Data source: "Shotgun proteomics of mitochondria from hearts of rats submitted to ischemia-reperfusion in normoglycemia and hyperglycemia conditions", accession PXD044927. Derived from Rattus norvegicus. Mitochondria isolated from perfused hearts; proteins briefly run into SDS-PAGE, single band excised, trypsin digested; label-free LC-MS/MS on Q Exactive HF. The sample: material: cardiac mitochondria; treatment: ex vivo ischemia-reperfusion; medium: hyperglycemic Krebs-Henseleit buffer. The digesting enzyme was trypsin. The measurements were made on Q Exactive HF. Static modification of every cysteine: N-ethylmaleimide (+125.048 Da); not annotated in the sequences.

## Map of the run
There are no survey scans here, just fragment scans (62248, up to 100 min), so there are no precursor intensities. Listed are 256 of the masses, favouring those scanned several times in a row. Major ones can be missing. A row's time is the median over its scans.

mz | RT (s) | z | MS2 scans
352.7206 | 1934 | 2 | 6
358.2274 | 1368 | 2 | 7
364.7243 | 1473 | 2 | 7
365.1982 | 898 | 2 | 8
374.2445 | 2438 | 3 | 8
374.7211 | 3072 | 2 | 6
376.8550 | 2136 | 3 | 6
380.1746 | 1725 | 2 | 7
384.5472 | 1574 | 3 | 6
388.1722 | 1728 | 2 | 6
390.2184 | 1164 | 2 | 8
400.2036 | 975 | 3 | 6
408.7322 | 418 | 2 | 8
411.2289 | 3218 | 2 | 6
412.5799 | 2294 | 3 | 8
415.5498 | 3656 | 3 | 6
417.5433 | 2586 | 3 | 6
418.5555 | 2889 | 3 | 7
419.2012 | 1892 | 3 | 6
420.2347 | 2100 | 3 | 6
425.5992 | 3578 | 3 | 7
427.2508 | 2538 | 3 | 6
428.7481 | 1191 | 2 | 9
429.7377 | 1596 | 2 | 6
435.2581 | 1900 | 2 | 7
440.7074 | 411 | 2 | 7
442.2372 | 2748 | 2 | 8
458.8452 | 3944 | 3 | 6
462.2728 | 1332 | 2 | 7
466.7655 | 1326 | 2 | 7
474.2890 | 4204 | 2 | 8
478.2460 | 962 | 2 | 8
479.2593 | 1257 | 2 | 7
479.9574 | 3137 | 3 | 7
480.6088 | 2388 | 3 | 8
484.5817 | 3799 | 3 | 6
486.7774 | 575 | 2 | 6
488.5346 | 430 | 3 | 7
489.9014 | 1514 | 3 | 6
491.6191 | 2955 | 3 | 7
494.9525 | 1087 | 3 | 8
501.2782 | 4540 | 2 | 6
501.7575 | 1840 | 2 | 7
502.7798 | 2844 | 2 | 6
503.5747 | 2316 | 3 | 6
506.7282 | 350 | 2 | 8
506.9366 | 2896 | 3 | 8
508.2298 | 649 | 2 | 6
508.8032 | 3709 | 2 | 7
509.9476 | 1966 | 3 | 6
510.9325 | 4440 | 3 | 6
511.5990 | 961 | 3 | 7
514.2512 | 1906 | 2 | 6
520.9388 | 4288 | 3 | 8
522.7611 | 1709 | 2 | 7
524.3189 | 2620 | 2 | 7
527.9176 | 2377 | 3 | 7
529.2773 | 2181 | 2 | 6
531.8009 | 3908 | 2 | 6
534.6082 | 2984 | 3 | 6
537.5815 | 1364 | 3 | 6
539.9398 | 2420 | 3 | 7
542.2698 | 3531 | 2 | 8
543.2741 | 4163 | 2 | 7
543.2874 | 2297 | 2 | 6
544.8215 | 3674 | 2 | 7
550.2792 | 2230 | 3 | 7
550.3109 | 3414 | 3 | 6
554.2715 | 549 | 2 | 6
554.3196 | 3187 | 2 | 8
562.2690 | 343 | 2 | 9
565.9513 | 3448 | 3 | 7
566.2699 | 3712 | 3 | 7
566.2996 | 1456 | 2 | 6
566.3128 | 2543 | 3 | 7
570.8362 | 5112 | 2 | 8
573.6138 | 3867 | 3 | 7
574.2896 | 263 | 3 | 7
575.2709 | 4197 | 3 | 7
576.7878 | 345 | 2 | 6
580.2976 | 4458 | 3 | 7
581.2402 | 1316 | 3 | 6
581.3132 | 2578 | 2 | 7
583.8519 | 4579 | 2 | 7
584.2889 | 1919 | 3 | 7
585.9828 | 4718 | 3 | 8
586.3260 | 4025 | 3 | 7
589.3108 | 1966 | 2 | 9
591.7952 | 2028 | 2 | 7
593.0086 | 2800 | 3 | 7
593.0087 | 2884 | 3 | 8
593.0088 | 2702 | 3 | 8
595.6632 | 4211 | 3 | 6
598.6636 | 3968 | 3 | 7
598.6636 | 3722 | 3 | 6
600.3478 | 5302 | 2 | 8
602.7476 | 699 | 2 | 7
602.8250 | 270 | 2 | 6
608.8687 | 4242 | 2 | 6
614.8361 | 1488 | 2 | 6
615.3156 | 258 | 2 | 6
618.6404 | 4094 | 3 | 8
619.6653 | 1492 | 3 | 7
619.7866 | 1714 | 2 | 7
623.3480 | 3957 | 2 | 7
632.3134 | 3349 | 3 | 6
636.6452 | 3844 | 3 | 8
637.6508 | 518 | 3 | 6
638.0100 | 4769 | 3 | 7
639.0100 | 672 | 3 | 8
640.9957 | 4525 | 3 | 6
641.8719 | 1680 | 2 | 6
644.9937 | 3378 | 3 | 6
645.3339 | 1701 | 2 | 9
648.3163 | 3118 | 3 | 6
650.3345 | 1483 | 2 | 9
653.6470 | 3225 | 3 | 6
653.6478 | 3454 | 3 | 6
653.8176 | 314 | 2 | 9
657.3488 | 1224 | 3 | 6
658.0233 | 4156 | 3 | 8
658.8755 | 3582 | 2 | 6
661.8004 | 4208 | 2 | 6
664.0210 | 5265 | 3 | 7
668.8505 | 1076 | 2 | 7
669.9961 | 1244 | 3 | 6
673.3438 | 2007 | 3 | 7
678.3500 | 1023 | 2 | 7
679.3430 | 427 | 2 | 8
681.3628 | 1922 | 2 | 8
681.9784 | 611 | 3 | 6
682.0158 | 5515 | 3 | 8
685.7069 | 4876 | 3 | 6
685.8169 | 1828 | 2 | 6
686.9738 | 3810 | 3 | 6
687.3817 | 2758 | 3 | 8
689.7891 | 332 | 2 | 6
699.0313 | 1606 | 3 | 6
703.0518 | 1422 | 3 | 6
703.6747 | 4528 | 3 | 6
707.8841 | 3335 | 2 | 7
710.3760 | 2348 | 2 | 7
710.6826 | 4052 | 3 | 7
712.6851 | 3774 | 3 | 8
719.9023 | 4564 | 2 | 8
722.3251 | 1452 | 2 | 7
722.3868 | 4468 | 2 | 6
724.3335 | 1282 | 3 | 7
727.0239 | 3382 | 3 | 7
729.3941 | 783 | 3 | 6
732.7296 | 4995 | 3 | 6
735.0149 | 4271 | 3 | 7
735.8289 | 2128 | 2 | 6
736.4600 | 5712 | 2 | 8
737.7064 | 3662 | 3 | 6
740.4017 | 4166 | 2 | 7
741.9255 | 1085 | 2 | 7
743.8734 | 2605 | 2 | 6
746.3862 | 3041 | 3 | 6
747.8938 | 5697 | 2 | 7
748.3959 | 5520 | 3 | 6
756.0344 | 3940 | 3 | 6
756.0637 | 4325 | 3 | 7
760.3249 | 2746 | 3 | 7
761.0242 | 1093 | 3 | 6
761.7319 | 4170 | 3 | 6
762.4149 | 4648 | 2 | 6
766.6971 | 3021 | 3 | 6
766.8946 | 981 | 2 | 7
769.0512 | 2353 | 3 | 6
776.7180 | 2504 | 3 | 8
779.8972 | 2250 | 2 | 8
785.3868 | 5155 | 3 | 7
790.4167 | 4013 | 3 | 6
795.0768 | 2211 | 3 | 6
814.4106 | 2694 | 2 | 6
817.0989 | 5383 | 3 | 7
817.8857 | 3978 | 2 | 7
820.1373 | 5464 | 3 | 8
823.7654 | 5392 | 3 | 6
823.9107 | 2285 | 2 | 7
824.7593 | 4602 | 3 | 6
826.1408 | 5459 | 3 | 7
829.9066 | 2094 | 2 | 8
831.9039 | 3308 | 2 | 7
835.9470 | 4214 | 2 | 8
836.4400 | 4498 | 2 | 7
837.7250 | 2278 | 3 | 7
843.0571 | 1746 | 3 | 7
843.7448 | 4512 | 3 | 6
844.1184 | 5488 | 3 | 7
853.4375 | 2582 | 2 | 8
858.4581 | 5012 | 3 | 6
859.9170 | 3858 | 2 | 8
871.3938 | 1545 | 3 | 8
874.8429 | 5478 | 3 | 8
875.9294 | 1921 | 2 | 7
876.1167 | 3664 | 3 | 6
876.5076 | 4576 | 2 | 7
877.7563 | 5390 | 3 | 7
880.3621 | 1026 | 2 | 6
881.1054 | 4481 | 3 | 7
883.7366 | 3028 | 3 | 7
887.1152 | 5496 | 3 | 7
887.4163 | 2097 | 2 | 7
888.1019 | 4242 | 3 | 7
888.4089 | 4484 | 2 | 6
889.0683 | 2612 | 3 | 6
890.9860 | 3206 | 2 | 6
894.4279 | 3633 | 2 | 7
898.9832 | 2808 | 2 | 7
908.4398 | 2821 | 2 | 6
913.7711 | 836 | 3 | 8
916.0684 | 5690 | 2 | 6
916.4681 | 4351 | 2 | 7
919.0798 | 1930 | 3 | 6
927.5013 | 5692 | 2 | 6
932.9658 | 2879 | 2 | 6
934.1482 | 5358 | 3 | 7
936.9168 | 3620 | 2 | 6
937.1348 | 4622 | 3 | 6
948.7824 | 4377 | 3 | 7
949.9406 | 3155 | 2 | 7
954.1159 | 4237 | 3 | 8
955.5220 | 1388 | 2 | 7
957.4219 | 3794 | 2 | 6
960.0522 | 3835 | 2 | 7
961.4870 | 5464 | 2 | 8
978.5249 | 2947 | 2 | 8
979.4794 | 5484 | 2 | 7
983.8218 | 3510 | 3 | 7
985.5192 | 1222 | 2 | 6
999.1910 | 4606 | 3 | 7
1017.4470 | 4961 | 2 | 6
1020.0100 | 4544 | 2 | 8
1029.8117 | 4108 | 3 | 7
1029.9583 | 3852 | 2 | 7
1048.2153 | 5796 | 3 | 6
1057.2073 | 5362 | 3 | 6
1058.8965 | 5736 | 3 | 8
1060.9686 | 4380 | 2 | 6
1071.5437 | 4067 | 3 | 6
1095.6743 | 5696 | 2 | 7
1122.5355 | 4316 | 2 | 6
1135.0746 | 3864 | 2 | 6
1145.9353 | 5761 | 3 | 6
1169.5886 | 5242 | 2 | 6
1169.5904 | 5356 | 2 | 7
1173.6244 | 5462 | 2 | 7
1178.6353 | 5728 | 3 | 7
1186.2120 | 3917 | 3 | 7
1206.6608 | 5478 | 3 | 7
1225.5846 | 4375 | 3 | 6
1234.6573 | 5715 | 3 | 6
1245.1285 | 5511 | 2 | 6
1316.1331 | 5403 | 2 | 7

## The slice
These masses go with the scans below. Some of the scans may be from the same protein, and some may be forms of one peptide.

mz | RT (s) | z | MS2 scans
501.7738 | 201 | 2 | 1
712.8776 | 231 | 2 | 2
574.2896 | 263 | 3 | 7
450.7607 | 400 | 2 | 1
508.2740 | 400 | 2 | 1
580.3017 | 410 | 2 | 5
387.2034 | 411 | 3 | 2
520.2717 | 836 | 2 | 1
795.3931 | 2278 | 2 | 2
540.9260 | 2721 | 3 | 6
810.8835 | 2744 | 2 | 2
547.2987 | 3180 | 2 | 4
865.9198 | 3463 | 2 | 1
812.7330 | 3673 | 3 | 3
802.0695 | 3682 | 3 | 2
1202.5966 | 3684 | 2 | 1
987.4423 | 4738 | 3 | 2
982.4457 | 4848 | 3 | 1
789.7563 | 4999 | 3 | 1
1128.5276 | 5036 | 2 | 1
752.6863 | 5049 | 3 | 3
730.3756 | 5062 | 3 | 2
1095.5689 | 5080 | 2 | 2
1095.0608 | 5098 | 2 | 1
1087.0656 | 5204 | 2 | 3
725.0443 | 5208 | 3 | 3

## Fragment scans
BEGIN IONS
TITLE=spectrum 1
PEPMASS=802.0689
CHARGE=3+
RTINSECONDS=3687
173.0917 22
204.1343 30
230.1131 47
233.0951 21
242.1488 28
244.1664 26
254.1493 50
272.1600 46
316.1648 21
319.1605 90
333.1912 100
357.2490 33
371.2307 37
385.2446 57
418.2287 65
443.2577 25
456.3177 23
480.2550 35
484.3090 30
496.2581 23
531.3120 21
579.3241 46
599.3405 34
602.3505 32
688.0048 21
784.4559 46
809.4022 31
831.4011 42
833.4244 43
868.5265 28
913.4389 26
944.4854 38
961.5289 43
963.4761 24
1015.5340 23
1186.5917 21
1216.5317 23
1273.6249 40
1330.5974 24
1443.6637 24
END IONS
Best candidate: TAGLHVTEYEDNLKQSWVWK (0.99)
Protein: Electron transfer flavoprotein-ubiquinone oxidoreductase, mitochondrial (Etfdh, Q6UPE1)
Peak labels:
b2	173.09
b3	230.11
internal AGL	242.15
y2-NH3	316.16
y2	333.19
b5	480.26
b6	579.32
b8	809.40
y6	833.42
y14++	913.44
y7-NH3	944.49
y7	961.53
b11	1216.53
b12	1330.60
b13	1443.66
Likely also present: NSQSGNALTAYAMFK (2+), giving y4 496.26, y7 831.40, y11 1186.59, y12 1273.62

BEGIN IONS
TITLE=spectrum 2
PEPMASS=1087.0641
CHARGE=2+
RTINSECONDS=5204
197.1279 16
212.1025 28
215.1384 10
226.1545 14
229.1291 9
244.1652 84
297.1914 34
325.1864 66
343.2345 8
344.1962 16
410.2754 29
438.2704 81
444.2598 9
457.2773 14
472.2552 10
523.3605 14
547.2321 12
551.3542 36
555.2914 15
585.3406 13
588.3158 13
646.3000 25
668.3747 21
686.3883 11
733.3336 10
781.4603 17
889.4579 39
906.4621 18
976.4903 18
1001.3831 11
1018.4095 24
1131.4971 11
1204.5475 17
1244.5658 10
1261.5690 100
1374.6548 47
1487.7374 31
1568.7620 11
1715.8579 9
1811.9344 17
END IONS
Best candidate: LTFPGGLLIGCSPGFMNVPK (0.99)
Protein: Electron transfer flavoprotein-ubiquinone oxidoreductase, mitochondrial (Etfdh, Q6UPE1)
Peak labels:
b2-H2O	197.13
internal PGG	212.10
b2	215.14
y2-H2O	226.15
y2	244.17
internal PGGL	325.19
y3	343.23
b3-H2O	344.20
internal PGGLL	438.27
y4	457.28
internal PGFMN	547.23
internal PGGLLI	551.35
b6-H2O	555.29
y5	588.32
internal PGFMNV	646.30
b7-H2O	668.37
b7	686.39
b8-H2O	781.46
y8	889.46
y17++	906.46
y9	976.49
y10	1204.55
y11	1261.57
y12	1374.65
y13	1487.74

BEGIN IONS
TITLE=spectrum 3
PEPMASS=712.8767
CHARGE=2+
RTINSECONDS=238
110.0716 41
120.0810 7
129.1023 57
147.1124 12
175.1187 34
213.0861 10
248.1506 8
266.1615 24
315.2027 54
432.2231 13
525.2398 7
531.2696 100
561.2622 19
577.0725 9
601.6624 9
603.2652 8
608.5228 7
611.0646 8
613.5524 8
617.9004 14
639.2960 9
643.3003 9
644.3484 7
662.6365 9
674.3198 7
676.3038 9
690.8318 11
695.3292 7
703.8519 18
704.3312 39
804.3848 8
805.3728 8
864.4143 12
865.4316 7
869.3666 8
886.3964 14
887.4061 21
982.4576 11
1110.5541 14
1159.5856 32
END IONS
Best candidate: HKGSDSEQLKPAK (0.99)
Protein: Electron transfer flavoprotein-ubiquinone oxidoreductase, mitochondrial (Etfdh, Q6UPE1)
Peak labels:
immonium H	110.07
y1-H2O	129.10
y1	147.11
b2-H2O	248.15
b2	266.16
y3	315.20
b5	525.24
y12++	644.35
b8	869.37
b9	982.46
b10	1110.55
y11	1159.59

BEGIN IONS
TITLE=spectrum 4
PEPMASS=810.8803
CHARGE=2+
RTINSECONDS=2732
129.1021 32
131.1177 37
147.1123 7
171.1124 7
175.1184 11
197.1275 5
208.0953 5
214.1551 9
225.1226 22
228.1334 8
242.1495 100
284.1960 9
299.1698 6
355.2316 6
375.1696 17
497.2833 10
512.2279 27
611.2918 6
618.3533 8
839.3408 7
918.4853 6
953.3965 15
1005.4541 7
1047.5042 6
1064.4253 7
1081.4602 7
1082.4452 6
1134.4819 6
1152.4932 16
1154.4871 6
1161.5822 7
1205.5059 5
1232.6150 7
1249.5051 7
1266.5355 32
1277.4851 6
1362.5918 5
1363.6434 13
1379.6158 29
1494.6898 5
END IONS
Best candidate: LQINAQNCVHCK (0.90)
Protein: Electron transfer flavoprotein-ubiquinone oxidoreductase, mitochondrial (Etfdh, Q6UPE1)
Peak labels:
y1-H2O	129.10
y1	147.11
a2	214.16
b2-NH3	225.12
internal IN	228.13
b2	242.15
internal INA	299.17
b3	355.23
y2	375.17
y3	512.23
y4	611.29
y6	953.40
y7-NH3	1064.43
y7	1081.46
y8	1152.49
y9-NH3	1249.51
y9	1266.54
y10-NH3	1362.59
y10	1379.62

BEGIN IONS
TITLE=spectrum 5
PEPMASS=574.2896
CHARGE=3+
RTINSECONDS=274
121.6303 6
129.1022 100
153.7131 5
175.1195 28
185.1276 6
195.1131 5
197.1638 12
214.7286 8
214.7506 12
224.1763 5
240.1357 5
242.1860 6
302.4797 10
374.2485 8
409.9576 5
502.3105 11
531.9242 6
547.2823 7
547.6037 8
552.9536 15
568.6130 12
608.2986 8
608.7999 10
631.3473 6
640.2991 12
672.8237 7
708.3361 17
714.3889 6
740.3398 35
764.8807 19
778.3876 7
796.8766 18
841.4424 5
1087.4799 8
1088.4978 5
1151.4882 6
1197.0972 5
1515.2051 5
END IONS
Best candidate: unidentified

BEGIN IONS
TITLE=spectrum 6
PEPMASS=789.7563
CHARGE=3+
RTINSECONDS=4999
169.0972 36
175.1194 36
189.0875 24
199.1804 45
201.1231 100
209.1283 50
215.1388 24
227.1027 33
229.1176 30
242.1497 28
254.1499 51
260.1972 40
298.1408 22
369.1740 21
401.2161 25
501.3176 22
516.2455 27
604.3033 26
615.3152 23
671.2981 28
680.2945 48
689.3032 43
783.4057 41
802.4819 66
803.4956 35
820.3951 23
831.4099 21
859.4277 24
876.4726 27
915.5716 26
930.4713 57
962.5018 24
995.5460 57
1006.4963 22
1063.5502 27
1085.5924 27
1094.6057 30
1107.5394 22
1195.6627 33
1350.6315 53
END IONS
Best candidate: VPAEAFPAFLQTVSLEDYLKK with an M+1 precursor (0.85)
Protein: NADH dehydrogenase (ubiquinone) complex I, assembly factor 6 (Ndufaf6, D3ZN43)
Peak labels:
internal PAE	298.14
internal PAEAF	516.25
b6	615.32
b8	783.41
y15++	876.47
b9	930.47
y8	995.55
y19++	1085.59
y9	1094.61
y10	1195.66

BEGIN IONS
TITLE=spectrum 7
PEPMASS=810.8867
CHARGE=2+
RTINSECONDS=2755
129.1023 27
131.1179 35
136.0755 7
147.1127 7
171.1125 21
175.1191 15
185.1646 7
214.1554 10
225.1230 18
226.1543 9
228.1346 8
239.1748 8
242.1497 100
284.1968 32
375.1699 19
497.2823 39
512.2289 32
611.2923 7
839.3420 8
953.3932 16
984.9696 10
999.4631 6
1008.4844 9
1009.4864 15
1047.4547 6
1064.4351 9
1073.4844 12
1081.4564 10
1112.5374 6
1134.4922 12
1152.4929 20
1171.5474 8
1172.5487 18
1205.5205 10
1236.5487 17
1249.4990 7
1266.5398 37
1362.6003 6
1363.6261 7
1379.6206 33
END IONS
Same precursor as scan 4 and at about the same time. Recurring here: that scan's y2, y3, y4, y6, y7, y8, y9 and y10.
Best candidate: LQINAQNCVHCK (0.99)
Protein: Electron transfer flavoprotein-ubiquinone oxidoreductase, mitochondrial (Etfdh, Q6UPE1)
Peak labels:
y1-H2O	129.10
y1	147.11
a2	214.16
b2-NH3	225.12
internal IN	228.13
b2	242.15
y2	375.17
y3	512.23
y4	611.29
y6	953.39
y7-NH3	1064.44
y7	1081.46
y8	1152.49
y9-NH3	1249.50
y9	1266.54
y10-NH3	1362.60
y10	1379.62

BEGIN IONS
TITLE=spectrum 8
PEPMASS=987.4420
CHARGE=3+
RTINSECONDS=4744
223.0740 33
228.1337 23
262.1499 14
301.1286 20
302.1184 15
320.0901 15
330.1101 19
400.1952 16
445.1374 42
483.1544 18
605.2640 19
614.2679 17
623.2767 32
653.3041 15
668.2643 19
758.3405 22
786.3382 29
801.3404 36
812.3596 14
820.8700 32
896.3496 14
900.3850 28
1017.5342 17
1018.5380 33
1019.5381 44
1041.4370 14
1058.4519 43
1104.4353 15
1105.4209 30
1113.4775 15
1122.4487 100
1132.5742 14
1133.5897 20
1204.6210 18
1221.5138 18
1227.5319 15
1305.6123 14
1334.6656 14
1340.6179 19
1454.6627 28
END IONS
Best candidate: TCDIKDPSQNINWVVPEGGGGPAYNGM[Oxidation] (0.99)
Protein: Electron transfer flavoprotein-ubiquinone oxidoreductase, mitochondrial (Etfdh, Q6UPE1)
Peak labels:
y2	223.07
internal NI	228.13
internal NW	301.13
a2	302.12
y3-NH3	320.09
b2	330.11
internal NWV	400.20
b3	445.14
y4-NH3	483.15
b10-H2O++	605.26
b10++	614.27
y6	668.26
b6	801.34
b13-NH3++	812.36
b13++	820.87
y10	896.35
y12-CH4SO	1058.45
y12-H2O	1104.44
y12-NH3	1105.42
b9	1113.48
y12	1122.45
y13	1221.51
b10	1227.53
b11	1340.62
b12	1454.66

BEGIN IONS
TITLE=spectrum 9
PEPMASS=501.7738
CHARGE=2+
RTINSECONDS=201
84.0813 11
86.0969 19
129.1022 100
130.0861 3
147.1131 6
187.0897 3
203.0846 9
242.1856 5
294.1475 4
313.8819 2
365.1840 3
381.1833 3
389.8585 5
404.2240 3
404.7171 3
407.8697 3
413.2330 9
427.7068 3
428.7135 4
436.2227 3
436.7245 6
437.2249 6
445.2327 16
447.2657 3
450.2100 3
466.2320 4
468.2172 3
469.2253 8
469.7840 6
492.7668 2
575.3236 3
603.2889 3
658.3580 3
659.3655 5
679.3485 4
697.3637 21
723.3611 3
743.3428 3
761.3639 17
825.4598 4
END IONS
Best candidate: IKGTHTAM[Oxidation]K (0.99)
Protein: Electron transfer flavoprotein-ubiquinone oxidoreductase, mitochondrial (Etfdh, Q6UPE1)
Peak labels:
immonium K-NH3	84.08
immonium L/I	86.10
y1-H2O	129.10
y1-NH3	130.09
y1	147.11
b2	242.19
y2	294.15
y3	365.18
y7++	381.18
y8-CH4SO++	413.23
b8++	428.71
y8-H2O++	436.22
y8++	445.23
y4	466.23
parent-H2O++	492.77
y5	603.29
y7-CH4SO	697.36
y7-H2O	743.34
y7	761.36
y8-CH4SO	825.46

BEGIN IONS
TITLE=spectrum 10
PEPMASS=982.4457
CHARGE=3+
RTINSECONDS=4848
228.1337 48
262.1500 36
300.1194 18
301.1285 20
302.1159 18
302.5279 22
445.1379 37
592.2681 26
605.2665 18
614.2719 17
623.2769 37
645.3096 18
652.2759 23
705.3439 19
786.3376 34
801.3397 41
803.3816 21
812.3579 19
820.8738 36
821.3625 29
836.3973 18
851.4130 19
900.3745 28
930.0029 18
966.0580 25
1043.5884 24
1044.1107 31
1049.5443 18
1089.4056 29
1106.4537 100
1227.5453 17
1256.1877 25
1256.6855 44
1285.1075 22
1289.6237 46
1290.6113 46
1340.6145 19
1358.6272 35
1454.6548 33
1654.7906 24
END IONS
Best candidate: TCDIKDPSQNINWVVPEGGGGPAYNGM with an M+1 precursor (0.90)
Protein: Electron transfer flavoprotein-ubiquinone oxidoreductase, mitochondrial (Etfdh, Q6UPE1)
Peak labels:
internal DPS	300.12
a2	302.12
b3	445.14
b10-H2O++	605.27
b10++	614.27
y6	652.28
b6	801.34
b13-NH3++	812.36
b13++	820.87
y12	1106.45
b10	1227.55
b11	1340.61
b12	1454.65

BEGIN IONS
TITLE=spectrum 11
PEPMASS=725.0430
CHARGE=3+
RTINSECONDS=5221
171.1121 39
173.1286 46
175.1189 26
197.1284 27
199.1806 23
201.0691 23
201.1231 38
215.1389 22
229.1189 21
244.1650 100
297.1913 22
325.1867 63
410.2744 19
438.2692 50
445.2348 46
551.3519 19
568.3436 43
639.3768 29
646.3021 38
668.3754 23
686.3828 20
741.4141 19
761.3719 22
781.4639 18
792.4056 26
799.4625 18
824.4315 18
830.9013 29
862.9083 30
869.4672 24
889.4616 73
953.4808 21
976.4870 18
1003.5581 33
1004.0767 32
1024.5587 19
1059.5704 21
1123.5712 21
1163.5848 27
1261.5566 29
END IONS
Same neutral mass as scan 2, in a different charge state and at about the same time. Recurring here: that scan's b2, b7, y2, y8, y9 and y11.
Best candidate: LTFPGGLLIGCSPGFMNVPK (0.90)
Protein: Electron transfer flavoprotein-ubiquinone oxidoreductase, mitochondrial (Etfdh, Q6UPE1)
Peak labels:
b2-H2O	197.13
b2	215.14
y2	244.17
internal PGGL	325.19
internal PGGLL	438.27
y8++	445.23
internal PGGLLI	551.35
internal PGFMNV	646.30
b7-H2O	668.38
b7	686.38
b8-H2O	781.46
y7	792.41
b8	799.46
y8	889.46
y9	976.49
y11	1261.56

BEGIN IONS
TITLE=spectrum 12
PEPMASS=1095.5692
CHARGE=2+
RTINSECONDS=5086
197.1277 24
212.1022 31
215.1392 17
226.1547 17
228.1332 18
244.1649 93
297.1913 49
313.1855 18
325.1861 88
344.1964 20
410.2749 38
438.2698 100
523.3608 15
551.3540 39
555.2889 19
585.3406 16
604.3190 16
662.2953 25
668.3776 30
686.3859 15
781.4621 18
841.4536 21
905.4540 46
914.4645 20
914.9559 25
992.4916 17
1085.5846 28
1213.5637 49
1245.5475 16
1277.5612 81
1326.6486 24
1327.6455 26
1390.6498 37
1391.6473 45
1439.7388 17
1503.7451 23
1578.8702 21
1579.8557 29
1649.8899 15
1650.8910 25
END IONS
Best candidate: LTFPGGLLIGCSPGFM[Oxidation]NVPK with an M+1 precursor (0.90)
Protein: Electron transfer flavoprotein-ubiquinone oxidoreductase, mitochondrial (Etfdh, Q6UPE1)
Peak labels:
b2-H2O	197.13
internal PGG	212.10
b2	215.14
y2-H2O	226.15
internal GGL	228.13
y2	244.16
internal PGGL	325.19
b3-H2O	344.20
internal PGGLL	438.27
internal PGGLLI	551.35
b6-H2O	555.29
y5	604.32
internal PGFM[Oxidation]NV	662.30
b7-H2O	668.38
b7	686.39
b8-H2O	781.46
y8-CH4SO	841.45
y8	905.45
y17++	914.46
y9	992.49
y11-CH4SO	1213.56
y11	1277.56
y12-CH4SO	1326.65
y12-CH4SO M+1	1327.65
y12	1390.65
y12 M+1	1391.65
y13-CH4SO	1439.74
y13	1503.75

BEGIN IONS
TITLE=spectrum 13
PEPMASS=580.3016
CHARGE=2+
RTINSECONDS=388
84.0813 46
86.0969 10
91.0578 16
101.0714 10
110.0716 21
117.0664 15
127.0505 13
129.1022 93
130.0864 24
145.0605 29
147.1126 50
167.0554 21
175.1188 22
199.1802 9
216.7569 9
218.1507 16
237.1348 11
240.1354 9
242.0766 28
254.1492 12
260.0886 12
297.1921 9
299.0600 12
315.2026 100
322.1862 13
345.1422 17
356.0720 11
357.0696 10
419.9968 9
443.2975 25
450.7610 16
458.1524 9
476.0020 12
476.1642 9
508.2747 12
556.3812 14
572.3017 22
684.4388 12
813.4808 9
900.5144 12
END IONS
Compared with scan 3, this peptide measures about 265.15 Da lighter. The peaks in common include that scan's y1 and y3. Shifted by that mass: scan 3's b5 to 260.09 (b3 here).
Best candidate: GSDSEQLKPAK (0.99)
Protein: Electron transfer flavoprotein-ubiquinone oxidoreductase, mitochondrial (Etfdh, Q6UPE1)
Peak labels:
immonium K-NH3	84.08
immonium L/I	86.10
immonium Q	101.07
a2	117.07
b2-H2O	127.05
y1-H2O	129.10
y1-NH3	130.09
b2	145.06
y1	147.11
y2	218.15
b3-H2O	242.08
b3	260.09
y3-H2O	297.19
y3	315.20
internal SEQ	345.14
y4	443.30
y8++	450.76
b5-H2O	458.15
b5	476.16
y9++	508.27
y5	556.38
y6	684.44
y7	813.48
y8	900.51

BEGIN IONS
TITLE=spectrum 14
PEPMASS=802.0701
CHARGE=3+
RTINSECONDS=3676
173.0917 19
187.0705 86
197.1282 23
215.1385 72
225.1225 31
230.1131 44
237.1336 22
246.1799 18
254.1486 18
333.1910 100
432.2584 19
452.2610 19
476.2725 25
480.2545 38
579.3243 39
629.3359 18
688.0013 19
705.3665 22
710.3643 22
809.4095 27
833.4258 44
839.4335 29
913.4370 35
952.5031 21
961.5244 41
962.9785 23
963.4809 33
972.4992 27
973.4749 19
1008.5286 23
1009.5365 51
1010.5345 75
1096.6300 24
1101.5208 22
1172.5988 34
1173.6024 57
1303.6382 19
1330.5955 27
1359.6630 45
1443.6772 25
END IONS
The same precursor as scan 1 and at about the same time. Recurring here: that scan's b6, b8, b12, b13, y2, y6, y7 and y14++.
Best candidate: TAGLHVTEYEDNLKQSWVWK (0.99)
Protein: Electron transfer flavoprotein-ubiquinone oxidoreductase, mitochondrial (Etfdh, Q6UPE1)
Peak labels:
b2	173.09
b3	230.11
y2	333.19
y3	432.26
a5	452.26
b5	480.25
b6	579.32
y5	705.37
b8	809.41
y6	833.43
y14++	913.44
y7	961.52
y15++	962.98
y15++ M+1	963.48
b10	1101.52
b12	1330.60
b13	1443.68

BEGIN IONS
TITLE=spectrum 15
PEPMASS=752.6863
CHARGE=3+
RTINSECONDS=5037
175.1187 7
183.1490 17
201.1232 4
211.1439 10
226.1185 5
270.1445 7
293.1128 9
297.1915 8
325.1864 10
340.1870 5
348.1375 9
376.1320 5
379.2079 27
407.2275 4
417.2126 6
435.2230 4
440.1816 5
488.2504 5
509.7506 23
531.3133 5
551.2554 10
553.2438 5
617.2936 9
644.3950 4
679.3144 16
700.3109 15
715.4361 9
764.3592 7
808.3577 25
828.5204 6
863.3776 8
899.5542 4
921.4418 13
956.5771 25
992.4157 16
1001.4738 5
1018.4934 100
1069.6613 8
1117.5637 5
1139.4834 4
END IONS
Best candidate: FCPAGVYEFVPLEQGDGFR (0.99)
Protein: Electron transfer flavoprotein-ubiquinone oxidoreductase, mitochondrial (Etfdh, Q6UPE1)
Peak labels:
y1	175.12
internal PL-CO	183.15
internal PL	211.14
internal PAG	226.12
internal YE	293.11
internal PAGV	325.19
internal PLE	340.19
a2	348.14
b2	376.13
y3	379.21
internal YEF	440.18
internal PAGVY	488.25
y9++	509.75
y5	551.26
internal PAGVYE	617.29
y6	679.31
b6	700.31
y7	808.36
b7	863.38
y8	921.44
b8	992.42
y9-NH3	1001.47
y9	1018.49
y10	1117.56
b9	1139.48

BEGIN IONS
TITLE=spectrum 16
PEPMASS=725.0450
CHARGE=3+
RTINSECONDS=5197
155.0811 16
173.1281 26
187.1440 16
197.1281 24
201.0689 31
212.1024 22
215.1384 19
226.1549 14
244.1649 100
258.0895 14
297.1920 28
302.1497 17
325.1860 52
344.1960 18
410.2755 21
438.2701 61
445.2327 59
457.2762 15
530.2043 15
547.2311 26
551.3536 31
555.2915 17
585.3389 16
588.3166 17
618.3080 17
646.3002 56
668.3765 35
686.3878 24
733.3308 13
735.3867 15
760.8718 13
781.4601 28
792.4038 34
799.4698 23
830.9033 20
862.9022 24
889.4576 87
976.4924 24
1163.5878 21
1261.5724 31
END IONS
The same neutral mass as scan 2, in a different charge state and at about the same time. Shared peaks include scan 2's b2, b7, y2, y4, y5, y8, y9 and y11.
Best candidate: LTFPGGLLIGCSPGFMNVPK (0.99)
Protein: Electron transfer flavoprotein-ubiquinone oxidoreductase, mitochondrial (Etfdh, Q6UPE1)
Peak labels:
internal PG	155.08
a2	187.14
b2-H2O	197.13
internal PGG	212.10
b2	215.14
y2-H2O	226.15
y2	244.16
internal FPG	302.15
internal PGGL	325.19
b3-H2O	344.20
internal PGGLL	438.27
y8++	445.23
y4	457.28
internal PGFMN	547.23
internal PGGLLI	551.35
b6-H2O	555.29
y5	588.32
internal PGFMNV	646.30
b7-H2O	668.38
b7	686.39
y6	735.39
b8-H2O	781.46
y7	792.40
b8	799.47
y8	889.46
y9	976.49
y11	1261.57

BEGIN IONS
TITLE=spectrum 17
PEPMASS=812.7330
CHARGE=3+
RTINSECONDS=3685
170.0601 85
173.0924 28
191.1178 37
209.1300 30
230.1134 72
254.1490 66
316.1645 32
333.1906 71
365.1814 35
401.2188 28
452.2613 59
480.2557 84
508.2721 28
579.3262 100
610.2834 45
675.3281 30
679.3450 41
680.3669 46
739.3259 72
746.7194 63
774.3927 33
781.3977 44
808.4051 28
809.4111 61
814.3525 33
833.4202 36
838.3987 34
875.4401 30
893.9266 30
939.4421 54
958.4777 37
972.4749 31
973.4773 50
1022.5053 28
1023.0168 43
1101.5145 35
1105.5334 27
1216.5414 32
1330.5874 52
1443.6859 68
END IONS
Best candidate: unknown

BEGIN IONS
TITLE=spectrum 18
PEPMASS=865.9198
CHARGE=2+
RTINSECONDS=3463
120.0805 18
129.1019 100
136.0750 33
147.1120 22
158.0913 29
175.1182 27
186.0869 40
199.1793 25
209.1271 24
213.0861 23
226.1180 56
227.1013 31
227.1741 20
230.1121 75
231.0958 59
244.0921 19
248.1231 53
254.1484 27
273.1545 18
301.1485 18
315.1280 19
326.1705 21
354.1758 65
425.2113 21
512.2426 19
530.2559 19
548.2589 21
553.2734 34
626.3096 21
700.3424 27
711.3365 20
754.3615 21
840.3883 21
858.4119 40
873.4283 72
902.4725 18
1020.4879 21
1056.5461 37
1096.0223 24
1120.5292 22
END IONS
Best candidate: ASPQQAQFPEVGSGVQT (0.90)
Protein: RCG23920, isoform CRA_b (Pnkd, A6JVT5)
Peak labels:
immonium F	120.08
y2-H2O	230.11
y2-NH3	231.10
y2	248.12
internal VGSG	301.15
internal PEV	326.17
internal PQQ	354.18
internal PQQA	425.21
b5	512.24
y6-H2O	530.26
y6	548.26
b7	711.34
b8-H2O	840.39
b8	858.41
y9	873.43
y10	1020.49

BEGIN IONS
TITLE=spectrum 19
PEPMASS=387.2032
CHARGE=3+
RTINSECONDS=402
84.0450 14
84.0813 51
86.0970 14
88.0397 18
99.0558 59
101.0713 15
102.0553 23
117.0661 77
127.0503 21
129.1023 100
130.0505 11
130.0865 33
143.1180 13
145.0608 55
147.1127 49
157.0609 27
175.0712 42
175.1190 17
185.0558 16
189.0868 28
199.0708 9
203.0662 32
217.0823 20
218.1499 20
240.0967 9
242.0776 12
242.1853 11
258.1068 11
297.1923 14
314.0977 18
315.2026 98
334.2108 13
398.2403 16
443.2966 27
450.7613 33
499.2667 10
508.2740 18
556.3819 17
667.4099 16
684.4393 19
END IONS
Same neutral mass as scan 13, in a different charge state and at about the same time. The peaks in common include scan 13's y1, y2, y3, y4, y5, y6, y8++ and y9++.
Best candidate: GSDSEQLKPAK (0.99)
Protein: Electron transfer flavoprotein-ubiquinone oxidoreductase, mitochondrial (Etfdh, Q6UPE1)
Peak labels:
immonium E-H2O	84.05
immonium K-NH3	84.08
immonium L/I	86.10
immonium D	88.04
immonium Q	101.07
immonium E	102.06
a2	117.07
b2-H2O	127.05
y1-H2O	129.10
y1-NH3	130.09
b2	145.06
y1	147.11
internal SD-CO	175.07
internal SD-H2O	185.06
internal SE-CO	189.09
internal SE-H2O	199.07
internal SD	203.07
internal SE	217.08
y2	218.15
internal EQ-H2O	240.10
b3-H2O	242.08
internal LK	242.19
internal EQ	258.11
y3-H2O	297.19
y3	315.20
y6-NH3++	334.21
y7-H2O++	398.24
y4	443.30
y8++	450.76
y9-H2O++	499.27
y9++	508.27
y5	556.38
y6-NH3	667.41
y6	684.44

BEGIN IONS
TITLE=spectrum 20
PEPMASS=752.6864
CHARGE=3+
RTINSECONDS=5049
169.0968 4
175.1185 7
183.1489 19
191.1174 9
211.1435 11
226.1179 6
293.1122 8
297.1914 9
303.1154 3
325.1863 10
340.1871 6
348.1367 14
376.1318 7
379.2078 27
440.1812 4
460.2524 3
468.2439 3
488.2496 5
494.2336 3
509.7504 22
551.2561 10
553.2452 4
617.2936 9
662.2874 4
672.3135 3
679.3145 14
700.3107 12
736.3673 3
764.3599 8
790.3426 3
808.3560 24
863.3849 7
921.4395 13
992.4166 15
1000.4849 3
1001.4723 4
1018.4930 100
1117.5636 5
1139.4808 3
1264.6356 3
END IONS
The same precursor as scan 15 and at about the same time. Recurring here: that scan's y3, y5, y6, y7, y8, y9, y9++ and y10.
Best candidate: FCPAGVYEFVPLEQGDGFR (0.99)
Protein: Electron transfer flavoprotein-ubiquinone oxidoreductase, mitochondrial (Etfdh, Q6UPE1)
Peak labels:
internal PA	169.10
y1	175.12
internal PL-CO	183.15
internal PL	211.14
internal PAG	226.12
internal YE	293.11
internal PAGV	325.19
internal PLE	340.19
a2	348.14
b2	376.13
y3	379.21
internal YEF	440.18
internal PLEQ	468.24
internal PAGVY	488.25
y4	494.23
y9++	509.75
y5	551.26
internal PAGVYE	617.29
y6-NH3	662.29
a6	672.31
y6	679.31
b6	700.31
y7-H2O	790.34
y7	808.36
y8	921.44
b8	992.42
y9-H2O	1000.48
y9-NH3	1001.47
y9	1018.49
y10	1117.56
b9	1139.48
y11	1264.64

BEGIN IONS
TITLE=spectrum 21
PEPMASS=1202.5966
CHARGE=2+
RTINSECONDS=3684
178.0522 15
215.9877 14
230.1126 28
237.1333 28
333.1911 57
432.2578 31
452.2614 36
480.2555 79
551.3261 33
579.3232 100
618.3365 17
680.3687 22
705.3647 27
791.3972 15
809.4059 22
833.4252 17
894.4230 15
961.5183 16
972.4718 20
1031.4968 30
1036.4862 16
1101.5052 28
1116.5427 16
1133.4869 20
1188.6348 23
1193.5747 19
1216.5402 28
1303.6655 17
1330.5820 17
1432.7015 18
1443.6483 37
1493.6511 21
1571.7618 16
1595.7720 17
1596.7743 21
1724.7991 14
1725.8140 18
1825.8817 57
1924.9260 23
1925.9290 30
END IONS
The same neutral mass as scan 1, at another charge and at about the same time. Shared peaks include that scan's b6, b8, b11, b12, b13, y2, y6 and y7.
Best candidate: TAGLHVTEYEDNLKQSWVWK (0.99)
Protein: Electron transfer flavoprotein-ubiquinone oxidoreductase, mitochondrial (Etfdh, Q6UPE1)
Peak labels:
b3	230.11
internal HV	237.13
y2	333.19
y3	432.26
a5	452.26
b5	480.26
a6	551.33
b6	579.32
y4	618.34
b7	680.37
y5	705.36
b8-H2O	791.40
b8	809.41
y6	833.43
y7	961.52
b9	972.47
y16++	1031.50
b18++	1036.49
b10	1101.51
y18++	1116.54
y9	1188.63
parent-H2O++	1193.57
b11	1216.54
y10	1303.67
b12	1330.58
y11	1432.70
b13	1443.65
b14	1571.76
y12	1595.77
y12 M+1	1596.77
y13	1724.80
y13 M+1	1725.81
y14	1825.88
y15	1924.93
y15 M+1	1925.93

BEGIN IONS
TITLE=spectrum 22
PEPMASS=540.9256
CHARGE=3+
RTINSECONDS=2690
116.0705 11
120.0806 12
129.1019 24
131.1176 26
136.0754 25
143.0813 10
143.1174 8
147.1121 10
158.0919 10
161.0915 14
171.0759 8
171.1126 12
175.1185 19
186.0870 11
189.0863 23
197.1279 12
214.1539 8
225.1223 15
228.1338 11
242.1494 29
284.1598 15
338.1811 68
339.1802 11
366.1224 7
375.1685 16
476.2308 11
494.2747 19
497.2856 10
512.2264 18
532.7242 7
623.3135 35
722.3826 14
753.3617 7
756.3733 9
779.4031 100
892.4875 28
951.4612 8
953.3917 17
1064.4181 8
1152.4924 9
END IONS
Same neutral mass as scan 7, at another charge. Recurring here: scan 7's b2, y1, y2, y3, y6 and y8.
Best candidate: LQINAQNCVHCK (0.99)
Protein: Electron transfer flavoprotein-ubiquinone oxidoreductase, mitochondrial (Etfdh, Q6UPE1)
Peak labels:
y1-H2O	129.10
y1	147.11
a2	214.15
b2-NH3	225.12
b2	242.15
y2	375.17
y3	512.23
y6	953.39
y7-NH3	1064.42
y8	1152.49

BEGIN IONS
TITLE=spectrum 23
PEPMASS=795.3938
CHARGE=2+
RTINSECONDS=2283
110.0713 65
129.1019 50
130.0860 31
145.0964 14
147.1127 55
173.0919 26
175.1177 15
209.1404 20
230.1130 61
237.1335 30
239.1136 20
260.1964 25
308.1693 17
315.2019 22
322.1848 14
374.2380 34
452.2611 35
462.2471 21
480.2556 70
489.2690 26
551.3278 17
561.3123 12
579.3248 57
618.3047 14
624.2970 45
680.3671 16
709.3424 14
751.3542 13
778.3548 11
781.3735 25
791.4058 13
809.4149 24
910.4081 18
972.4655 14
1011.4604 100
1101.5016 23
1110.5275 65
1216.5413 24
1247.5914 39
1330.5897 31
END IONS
Compared with scan 21, this peptide measures about 814.41 Da lighter. The peaks in common include scan 21's b3, b5, b6, b7, b8, b9, b11 and b12. Moved by the same mass: that scan's y7 to 147.11 (y1 here), y9 to 374.24 (y3 here), y10 to 489.27 (y4 here), y11 to 618.30 (y5 here), y12 to 781.37 (y6 here).
Best candidate: TAGLHVTEYEDNLK (0.99)
Protein: Electron transfer flavoprotein-ubiquinone oxidoreductase, mitochondrial (Etfdh, Q6UPE1)
Peak labels:
immonium H	110.07
y1-H2O	129.10
y1-NH3	130.09
a2	145.10
y1	147.11
b2	173.09
internal HV-CO	209.14
b3	230.11
internal HV	237.13
y2	260.20
internal GLH	308.17
y3	374.24
a5	452.26
b5-H2O	462.25
b5	480.26
y4	489.27
a6	551.33
b6-H2O	561.31
b6	579.32
y5	618.30
y10++	624.30
b7	680.37
y12++	709.34
y6	781.37
b8-H2O	791.41
b8	809.41
y7	910.41
b9	972.47
y8	1011.46
y9	1110.53
b11	1216.54
y10	1247.59
b12	1330.59

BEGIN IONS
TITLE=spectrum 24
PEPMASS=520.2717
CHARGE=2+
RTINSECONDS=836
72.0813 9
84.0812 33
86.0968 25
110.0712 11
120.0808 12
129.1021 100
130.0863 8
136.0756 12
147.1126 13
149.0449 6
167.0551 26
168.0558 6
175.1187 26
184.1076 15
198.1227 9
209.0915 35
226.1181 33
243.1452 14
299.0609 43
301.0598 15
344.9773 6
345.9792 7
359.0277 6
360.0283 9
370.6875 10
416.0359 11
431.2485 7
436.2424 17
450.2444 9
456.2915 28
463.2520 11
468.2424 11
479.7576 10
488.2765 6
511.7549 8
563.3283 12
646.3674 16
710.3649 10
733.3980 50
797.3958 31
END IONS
Best candidate: NKSM[Oxidation]LFQR (0.99)
Protein: NADH dehydrogenase [ubiquinone] 1 beta subcomplex subunit 1 (Ndufb1, P0DN35)
Peak labels:
immonium K-NH3	84.08
immonium L/I	86.10
immonium F	120.08
y1	175.12
b2-NH3	226.12
b2	243.15
y7-CH4SO++	431.25
y3	450.24
y7++	463.25
parent-NH3++	511.75
y4	563.33
y5-CH4SO	646.37
y5	710.36
y6-CH4SO	733.40
y6	797.40

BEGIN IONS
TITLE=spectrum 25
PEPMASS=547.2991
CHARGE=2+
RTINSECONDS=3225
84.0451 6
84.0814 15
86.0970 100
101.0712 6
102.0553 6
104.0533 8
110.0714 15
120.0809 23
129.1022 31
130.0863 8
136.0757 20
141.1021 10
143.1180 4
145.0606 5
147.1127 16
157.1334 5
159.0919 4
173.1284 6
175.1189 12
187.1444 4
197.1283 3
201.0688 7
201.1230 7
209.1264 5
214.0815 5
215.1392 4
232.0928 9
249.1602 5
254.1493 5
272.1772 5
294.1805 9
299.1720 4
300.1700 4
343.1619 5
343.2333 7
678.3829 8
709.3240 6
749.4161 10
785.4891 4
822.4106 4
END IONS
Best candidate: SGSLAAEAIFK (0.99)
Protein: Electron transfer flavoprotein-ubiquinone oxidoreductase, mitochondrial (Etfdh, Q6UPE1)
Peak labels:
immonium E-H2O	84.05
immonium K-NH3	84.08
immonium L/I	86.10
immonium E	102.06
immonium F	120.08
y1-H2O	129.10
y1-NH3	130.09
b2	145.06
y1	147.11
internal SL-CO	173.13
internal SL	201.12
b3-H2O	214.08
b3	232.09
y2	294.18
internal AAEA	343.16
y6	678.38
y7	749.42

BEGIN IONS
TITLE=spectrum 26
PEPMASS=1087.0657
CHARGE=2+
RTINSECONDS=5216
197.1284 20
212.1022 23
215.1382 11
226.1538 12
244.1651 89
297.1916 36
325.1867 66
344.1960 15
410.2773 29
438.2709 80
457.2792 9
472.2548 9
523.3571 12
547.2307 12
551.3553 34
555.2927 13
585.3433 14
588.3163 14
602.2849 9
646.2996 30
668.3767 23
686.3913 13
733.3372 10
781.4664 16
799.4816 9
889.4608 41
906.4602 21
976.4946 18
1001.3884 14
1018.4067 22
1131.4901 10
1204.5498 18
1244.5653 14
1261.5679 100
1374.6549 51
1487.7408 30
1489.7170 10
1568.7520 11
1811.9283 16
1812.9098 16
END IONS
The same precursor as scan 2 and at about the same time. Shared peaks include scan 2's y5, y8, y9, y10, y11, y12, y13 and y17++.
Best candidate: LTFPGGLLIGCSPGFMNVPK (0.99)
Protein: Electron transfer flavoprotein-ubiquinone oxidoreductase, mitochondrial (Etfdh, Q6UPE1)
Peak labels:
b2-H2O	197.13
internal PGG	212.10
b2	215.14
y2-H2O	226.15
y2	244.17
internal PGGL	325.19
b3-H2O	344.20
internal PGGLL	438.27
y4	457.28
internal PGFMN	547.23
internal PGGLLI	551.36
b6-H2O	555.29
y5	588.32
internal PGFMNV	646.30
b7-H2O	668.38
b7	686.39
b8-H2O	781.47
b8	799.48
y8	889.46
y17++	906.46
y9	976.49
y10	1204.55
y11-NH3	1244.57
y11	1261.57
y12	1374.65
y13	1487.74
y17	1811.93
b17-H2O	1812.91

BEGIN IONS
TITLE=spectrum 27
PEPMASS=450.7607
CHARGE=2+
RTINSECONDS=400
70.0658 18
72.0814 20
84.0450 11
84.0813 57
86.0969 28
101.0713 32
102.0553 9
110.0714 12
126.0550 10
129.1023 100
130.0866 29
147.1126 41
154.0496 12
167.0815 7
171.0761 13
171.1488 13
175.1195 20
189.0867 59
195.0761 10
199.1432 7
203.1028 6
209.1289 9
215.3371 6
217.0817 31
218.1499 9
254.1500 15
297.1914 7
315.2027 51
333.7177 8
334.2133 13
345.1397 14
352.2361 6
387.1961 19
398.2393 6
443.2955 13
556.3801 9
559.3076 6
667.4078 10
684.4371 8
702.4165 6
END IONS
Compared with scan 19, the neutral mass is about 259.08 Da lighter. The peaks in common include scan 19's y1, y2, y3, y4, y5 and y6.
Best candidate: SEQLKPAK (0.99)
Protein: Electron transfer flavoprotein-ubiquinone oxidoreductase, mitochondrial (Etfdh, Q6UPE1)
Peak labels:
immonium P	70.07
immonium E-H2O	84.05
immonium K-NH3	84.08
immonium L/I	86.10
immonium Q	101.07
immonium E	102.06
y1-H2O	129.10
y1-NH3	130.09
y1	147.11
a2	189.09
b2	217.08
y2	218.15
y3-H2O	297.19
y3	315.20
y6-NH3++	334.21
b3	345.14
y7-H2O++	398.24
y4	443.30
y5	556.38
y6-NH3	667.41
y6	684.44

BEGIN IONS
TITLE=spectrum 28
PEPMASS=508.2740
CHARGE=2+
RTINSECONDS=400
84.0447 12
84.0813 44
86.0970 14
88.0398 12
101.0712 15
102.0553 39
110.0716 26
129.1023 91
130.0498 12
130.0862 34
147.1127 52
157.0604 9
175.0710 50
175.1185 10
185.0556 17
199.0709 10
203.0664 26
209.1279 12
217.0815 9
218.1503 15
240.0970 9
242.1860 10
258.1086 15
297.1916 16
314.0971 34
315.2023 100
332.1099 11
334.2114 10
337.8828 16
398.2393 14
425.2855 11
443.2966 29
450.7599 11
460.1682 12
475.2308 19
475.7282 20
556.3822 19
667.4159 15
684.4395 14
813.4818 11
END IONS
Relative to scan 27, the neutral mass is about 115.03 Da heavier. Shared peaks include scan 27's y1, y2, y3, y4, y5 and y6. Shifted by that mass: that scan's b2 to 332.11 (b3 here), b3 to 460.17 (b4 here).
Best candidate: DSEQLKPAK (0.99)
Protein: Electron transfer flavoprotein-ubiquinone oxidoreductase, mitochondrial (Etfdh, Q6UPE1)
Peak labels:
immonium E-H2O	84.04
immonium K-NH3	84.08
immonium L/I	86.10
a1	88.04
immonium Q	101.07
immonium E	102.06
y1-H2O	129.10
y1-NH3	130.09
y1	147.11
a2	175.07
b2-H2O	185.06
internal SE-H2O	199.07
b2	203.07
internal SE	217.08
y2	218.15
internal EQ-H2O	240.10
internal LK	242.19
internal EQ	258.11
y3-H2O	297.19
b3-H2O	314.10
y3	315.20
b3	332.11
y6-NH3++	334.21
y7-H2O++	398.24
y4-H2O	425.29
y4	443.30
y8++	450.76
b4	460.17
y5	556.38
y6-NH3	667.42
y6	684.44
y7	813.48

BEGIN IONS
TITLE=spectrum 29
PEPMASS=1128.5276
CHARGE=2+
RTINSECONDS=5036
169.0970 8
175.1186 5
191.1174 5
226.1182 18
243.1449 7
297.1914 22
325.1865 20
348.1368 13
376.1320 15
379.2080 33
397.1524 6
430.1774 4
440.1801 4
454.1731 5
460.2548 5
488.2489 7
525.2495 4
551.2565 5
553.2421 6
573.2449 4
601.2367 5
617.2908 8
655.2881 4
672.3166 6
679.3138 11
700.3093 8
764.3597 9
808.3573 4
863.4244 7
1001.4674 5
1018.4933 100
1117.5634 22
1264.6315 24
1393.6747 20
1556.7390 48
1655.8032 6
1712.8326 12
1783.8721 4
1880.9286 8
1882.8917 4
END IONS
The same neutral mass as scan 20, in a different charge state and at about the same time. The peaks in common include that scan's y1, y3, y5, y6, y7, y9, y10 and y11.
Best candidate: FCPAGVYEFVPLEQGDGFR (0.99)
Protein: Electron transfer flavoprotein-ubiquinone oxidoreductase, mitochondrial (Etfdh, Q6UPE1)
Peak labels:
internal PA	169.10
y1	175.12
internal PAG	226.12
internal PAGV	325.19
a2	348.14
b2	376.13
y3	379.21
internal CPA	397.15
internal YEF	440.18
internal CPAG	454.17
internal PAGVY	488.25
y5	551.26
internal PAGVYE	617.29
a6	672.32
y6	679.31
b6	700.31
y7	808.36
y9-NH3	1001.47
y9	1018.49
y10	1117.56
y11	1264.63
y12	1393.67
y13	1556.74
y14	1655.80
y15	1712.83
y16	1783.87
y17	1880.93

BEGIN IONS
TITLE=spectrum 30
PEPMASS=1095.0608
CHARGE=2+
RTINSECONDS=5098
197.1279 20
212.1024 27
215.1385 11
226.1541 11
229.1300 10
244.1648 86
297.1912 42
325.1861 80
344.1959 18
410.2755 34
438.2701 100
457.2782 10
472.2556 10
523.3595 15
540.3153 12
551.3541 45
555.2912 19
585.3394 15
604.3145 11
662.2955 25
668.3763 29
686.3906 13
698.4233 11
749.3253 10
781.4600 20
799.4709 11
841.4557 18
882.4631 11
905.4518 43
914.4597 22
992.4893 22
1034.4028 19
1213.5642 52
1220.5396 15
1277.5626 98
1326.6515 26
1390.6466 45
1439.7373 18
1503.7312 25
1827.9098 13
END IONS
Against scan 26, this peptide measures about 15.99 Da heavier. Recurring here: that scan's b2, b7, b8, y2 and y4. Shifted by that mass: that scan's y5 to 604.31, y8 to 905.45, y9 to 992.49, y10 to 1220.54, y11 to 1277.56.
Best candidate: LTFPGGLLIGCSPGFM[Oxidation]NVPK (0.99)
Protein: Electron transfer flavoprotein-ubiquinone oxidoreductase, mitochondrial (Etfdh, Q6UPE1)
Peak labels:
b2-H2O	197.13
internal PGG	212.10
b2	215.14
y2-H2O	226.15
y2	244.16
internal PGGL	325.19
b3-H2O	344.20
internal PGGLL	438.27
y4	457.28
y5-CH4SO	540.32
internal PGGLLI	551.35
b6-H2O	555.29
y5	604.31
internal PGFM[Oxidation]NV	662.30
b7-H2O	668.38
b7	686.39
b8-H2O	781.46
b8	799.47
y8-CH4SO	841.46
y17-CH4SO++	882.46
y8	905.45
y17++	914.46
y9	992.49
y11-CH4SO	1213.56
y10	1220.54
y11	1277.56
y12-CH4SO	1326.65
y12	1390.65
y13-CH4SO	1439.74
y13	1503.73
y17	1827.91

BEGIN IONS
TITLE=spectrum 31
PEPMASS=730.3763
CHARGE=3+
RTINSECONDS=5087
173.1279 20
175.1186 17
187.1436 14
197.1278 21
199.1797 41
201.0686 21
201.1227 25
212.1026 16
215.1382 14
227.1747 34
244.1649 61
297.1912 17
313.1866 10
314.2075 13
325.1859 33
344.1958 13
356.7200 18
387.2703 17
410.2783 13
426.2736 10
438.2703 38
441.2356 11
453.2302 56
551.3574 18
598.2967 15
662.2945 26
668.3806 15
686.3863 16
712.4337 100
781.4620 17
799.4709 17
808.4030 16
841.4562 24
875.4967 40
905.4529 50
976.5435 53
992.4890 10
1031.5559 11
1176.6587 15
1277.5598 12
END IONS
Same neutral mass as scan 30, at another charge and at about the same time. Shared peaks include scan 30's b2, b7, b8, y2, y8, y9 and y11.
Best candidate: LTFPGGLLIGCSPGFM[Oxidation]NVPK (0.90)
Protein: Electron transfer flavoprotein-ubiquinone oxidoreductase, mitochondrial (Etfdh, Q6UPE1)
Peak labels:
a2	187.14
b2-H2O	197.13
internal PGG	212.10
b2	215.14
y2	244.16
internal PGGL	325.19
b3-H2O	344.20
internal PGGLL	438.27
y8++	453.23
internal PGGLLI	551.36
internal PGFM[Oxidation]NV	662.29
b7-H2O	668.38
b7	686.39
b8-H2O	781.46
b8	799.47
y7	808.40
y8-CH4SO	841.46
y8	905.45
y9	992.49
y11	1277.56
Likely also present: LLAGALAGTTAASLTYPLDLVR (3+), giving y1 175.12, b2 227.17, y3 387.27, b5 426.27, y6 712.43, y7 875.50, y8 976.54, y10 1176.66

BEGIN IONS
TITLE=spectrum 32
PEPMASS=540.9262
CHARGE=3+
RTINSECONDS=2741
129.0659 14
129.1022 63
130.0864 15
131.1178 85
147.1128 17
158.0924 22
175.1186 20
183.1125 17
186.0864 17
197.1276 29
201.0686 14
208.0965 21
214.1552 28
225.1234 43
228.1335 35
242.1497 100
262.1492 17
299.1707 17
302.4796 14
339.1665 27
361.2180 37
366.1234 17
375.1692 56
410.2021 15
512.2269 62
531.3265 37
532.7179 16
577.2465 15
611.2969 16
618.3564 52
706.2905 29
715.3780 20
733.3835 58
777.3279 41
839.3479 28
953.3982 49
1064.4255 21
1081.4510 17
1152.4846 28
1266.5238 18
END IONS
The same precursor as scan 22. Recurring here: scan 22's b2, y1, y2, y3, y6 and y8.
Best candidate: LQINAQNCVHCK (0.99)
Protein: Electron transfer flavoprotein-ubiquinone oxidoreductase, mitochondrial (Etfdh, Q6UPE1)
Peak labels:
y1-H2O	129.10
y1-NH3	130.09
y1	147.11
internal NA-CO	158.09
internal NA	186.09
a2	214.16
b2-NH3	225.12
internal IN	228.13
b2	242.15
internal INA	299.17
internal HC	366.12
y2	375.17
y3	512.23
y7-NH3++	532.72
y4	611.30
y5	839.35
y6	953.40
y7-NH3	1064.43
y7	1081.45
y8	1152.48
y9	1266.52

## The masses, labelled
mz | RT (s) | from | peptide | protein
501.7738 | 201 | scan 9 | IKGTHTAM[Oxidation]K | Etfdh
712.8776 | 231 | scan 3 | HKGSDSEQLKPAK | Etfdh
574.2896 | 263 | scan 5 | not assigned | -
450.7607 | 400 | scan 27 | SEQLKPAK | Etfdh
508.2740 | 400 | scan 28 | DSEQLKPAK | Etfdh
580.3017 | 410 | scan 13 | GSDSEQLKPAK | Etfdh
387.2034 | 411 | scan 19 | GSDSEQLKPAK | Etfdh
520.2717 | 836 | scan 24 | NKSM[Oxidation]LFQR | Ndufb1
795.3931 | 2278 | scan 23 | TAGLHVTEYEDNLK | Etfdh
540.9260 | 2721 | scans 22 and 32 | LQINAQNCVHCK | Etfdh
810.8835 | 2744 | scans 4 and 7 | LQINAQNCVHCK | Etfdh
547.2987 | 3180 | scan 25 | SGSLAAEAIFK | Etfdh
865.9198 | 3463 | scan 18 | ASPQQAQFPEVGSGVQT | Pnkd
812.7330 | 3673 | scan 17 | not assigned | -
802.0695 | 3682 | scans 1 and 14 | TAGLHVTEYEDNLKQSWVWK | Etfdh
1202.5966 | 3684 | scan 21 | TAGLHVTEYEDNLKQSWVWK | Etfdh
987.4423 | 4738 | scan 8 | TCDIKDPSQNINWVVPEGGGGPAYNGM[Oxidation] | Etfdh
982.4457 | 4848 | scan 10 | TCDIKDPSQNINWVVPEGGGGPAYNGM with an M+1 precursor | Etfdh
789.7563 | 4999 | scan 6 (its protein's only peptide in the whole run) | VPAEAFPAFLQTVSLEDYLKK with an M+1 precursor | Ndufaf6 (rests on one peptide)
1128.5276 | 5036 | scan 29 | FCPAGVYEFVPLEQGDGFR | Etfdh
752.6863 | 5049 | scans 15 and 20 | FCPAGVYEFVPLEQGDGFR | Etfdh
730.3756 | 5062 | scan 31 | LTFPGGLLIGCSPGFM[Oxidation]NVPK | Etfdh
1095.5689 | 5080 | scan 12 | LTFPGGLLIGCSPGFM[Oxidation]NVPK with an M+1 precursor | Etfdh
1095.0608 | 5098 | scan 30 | LTFPGGLLIGCSPGFM[Oxidation]NVPK | Etfdh
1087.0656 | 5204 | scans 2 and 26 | LTFPGGLLIGCSPGFMNVPK | Etfdh
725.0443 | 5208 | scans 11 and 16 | LTFPGGLLIGCSPGFMNVPK | Etfdh

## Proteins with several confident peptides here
- Scans 1, 2, 3, 4, 7, 8, 9, 10, 11, 12, 13, 14, 15, 16, 19, 20, 21, 22, 23, 25, 26, 27, 28, 29, 30, 31 and 32: 12 peptides of Electron transfer flavoprotein-ubiquinone oxidoreductase, mitochondrial (Etfdh, Q6UPE1). These scans cover residues 376-415, 426-445, 487-499 and 559-616 of its 616 residues.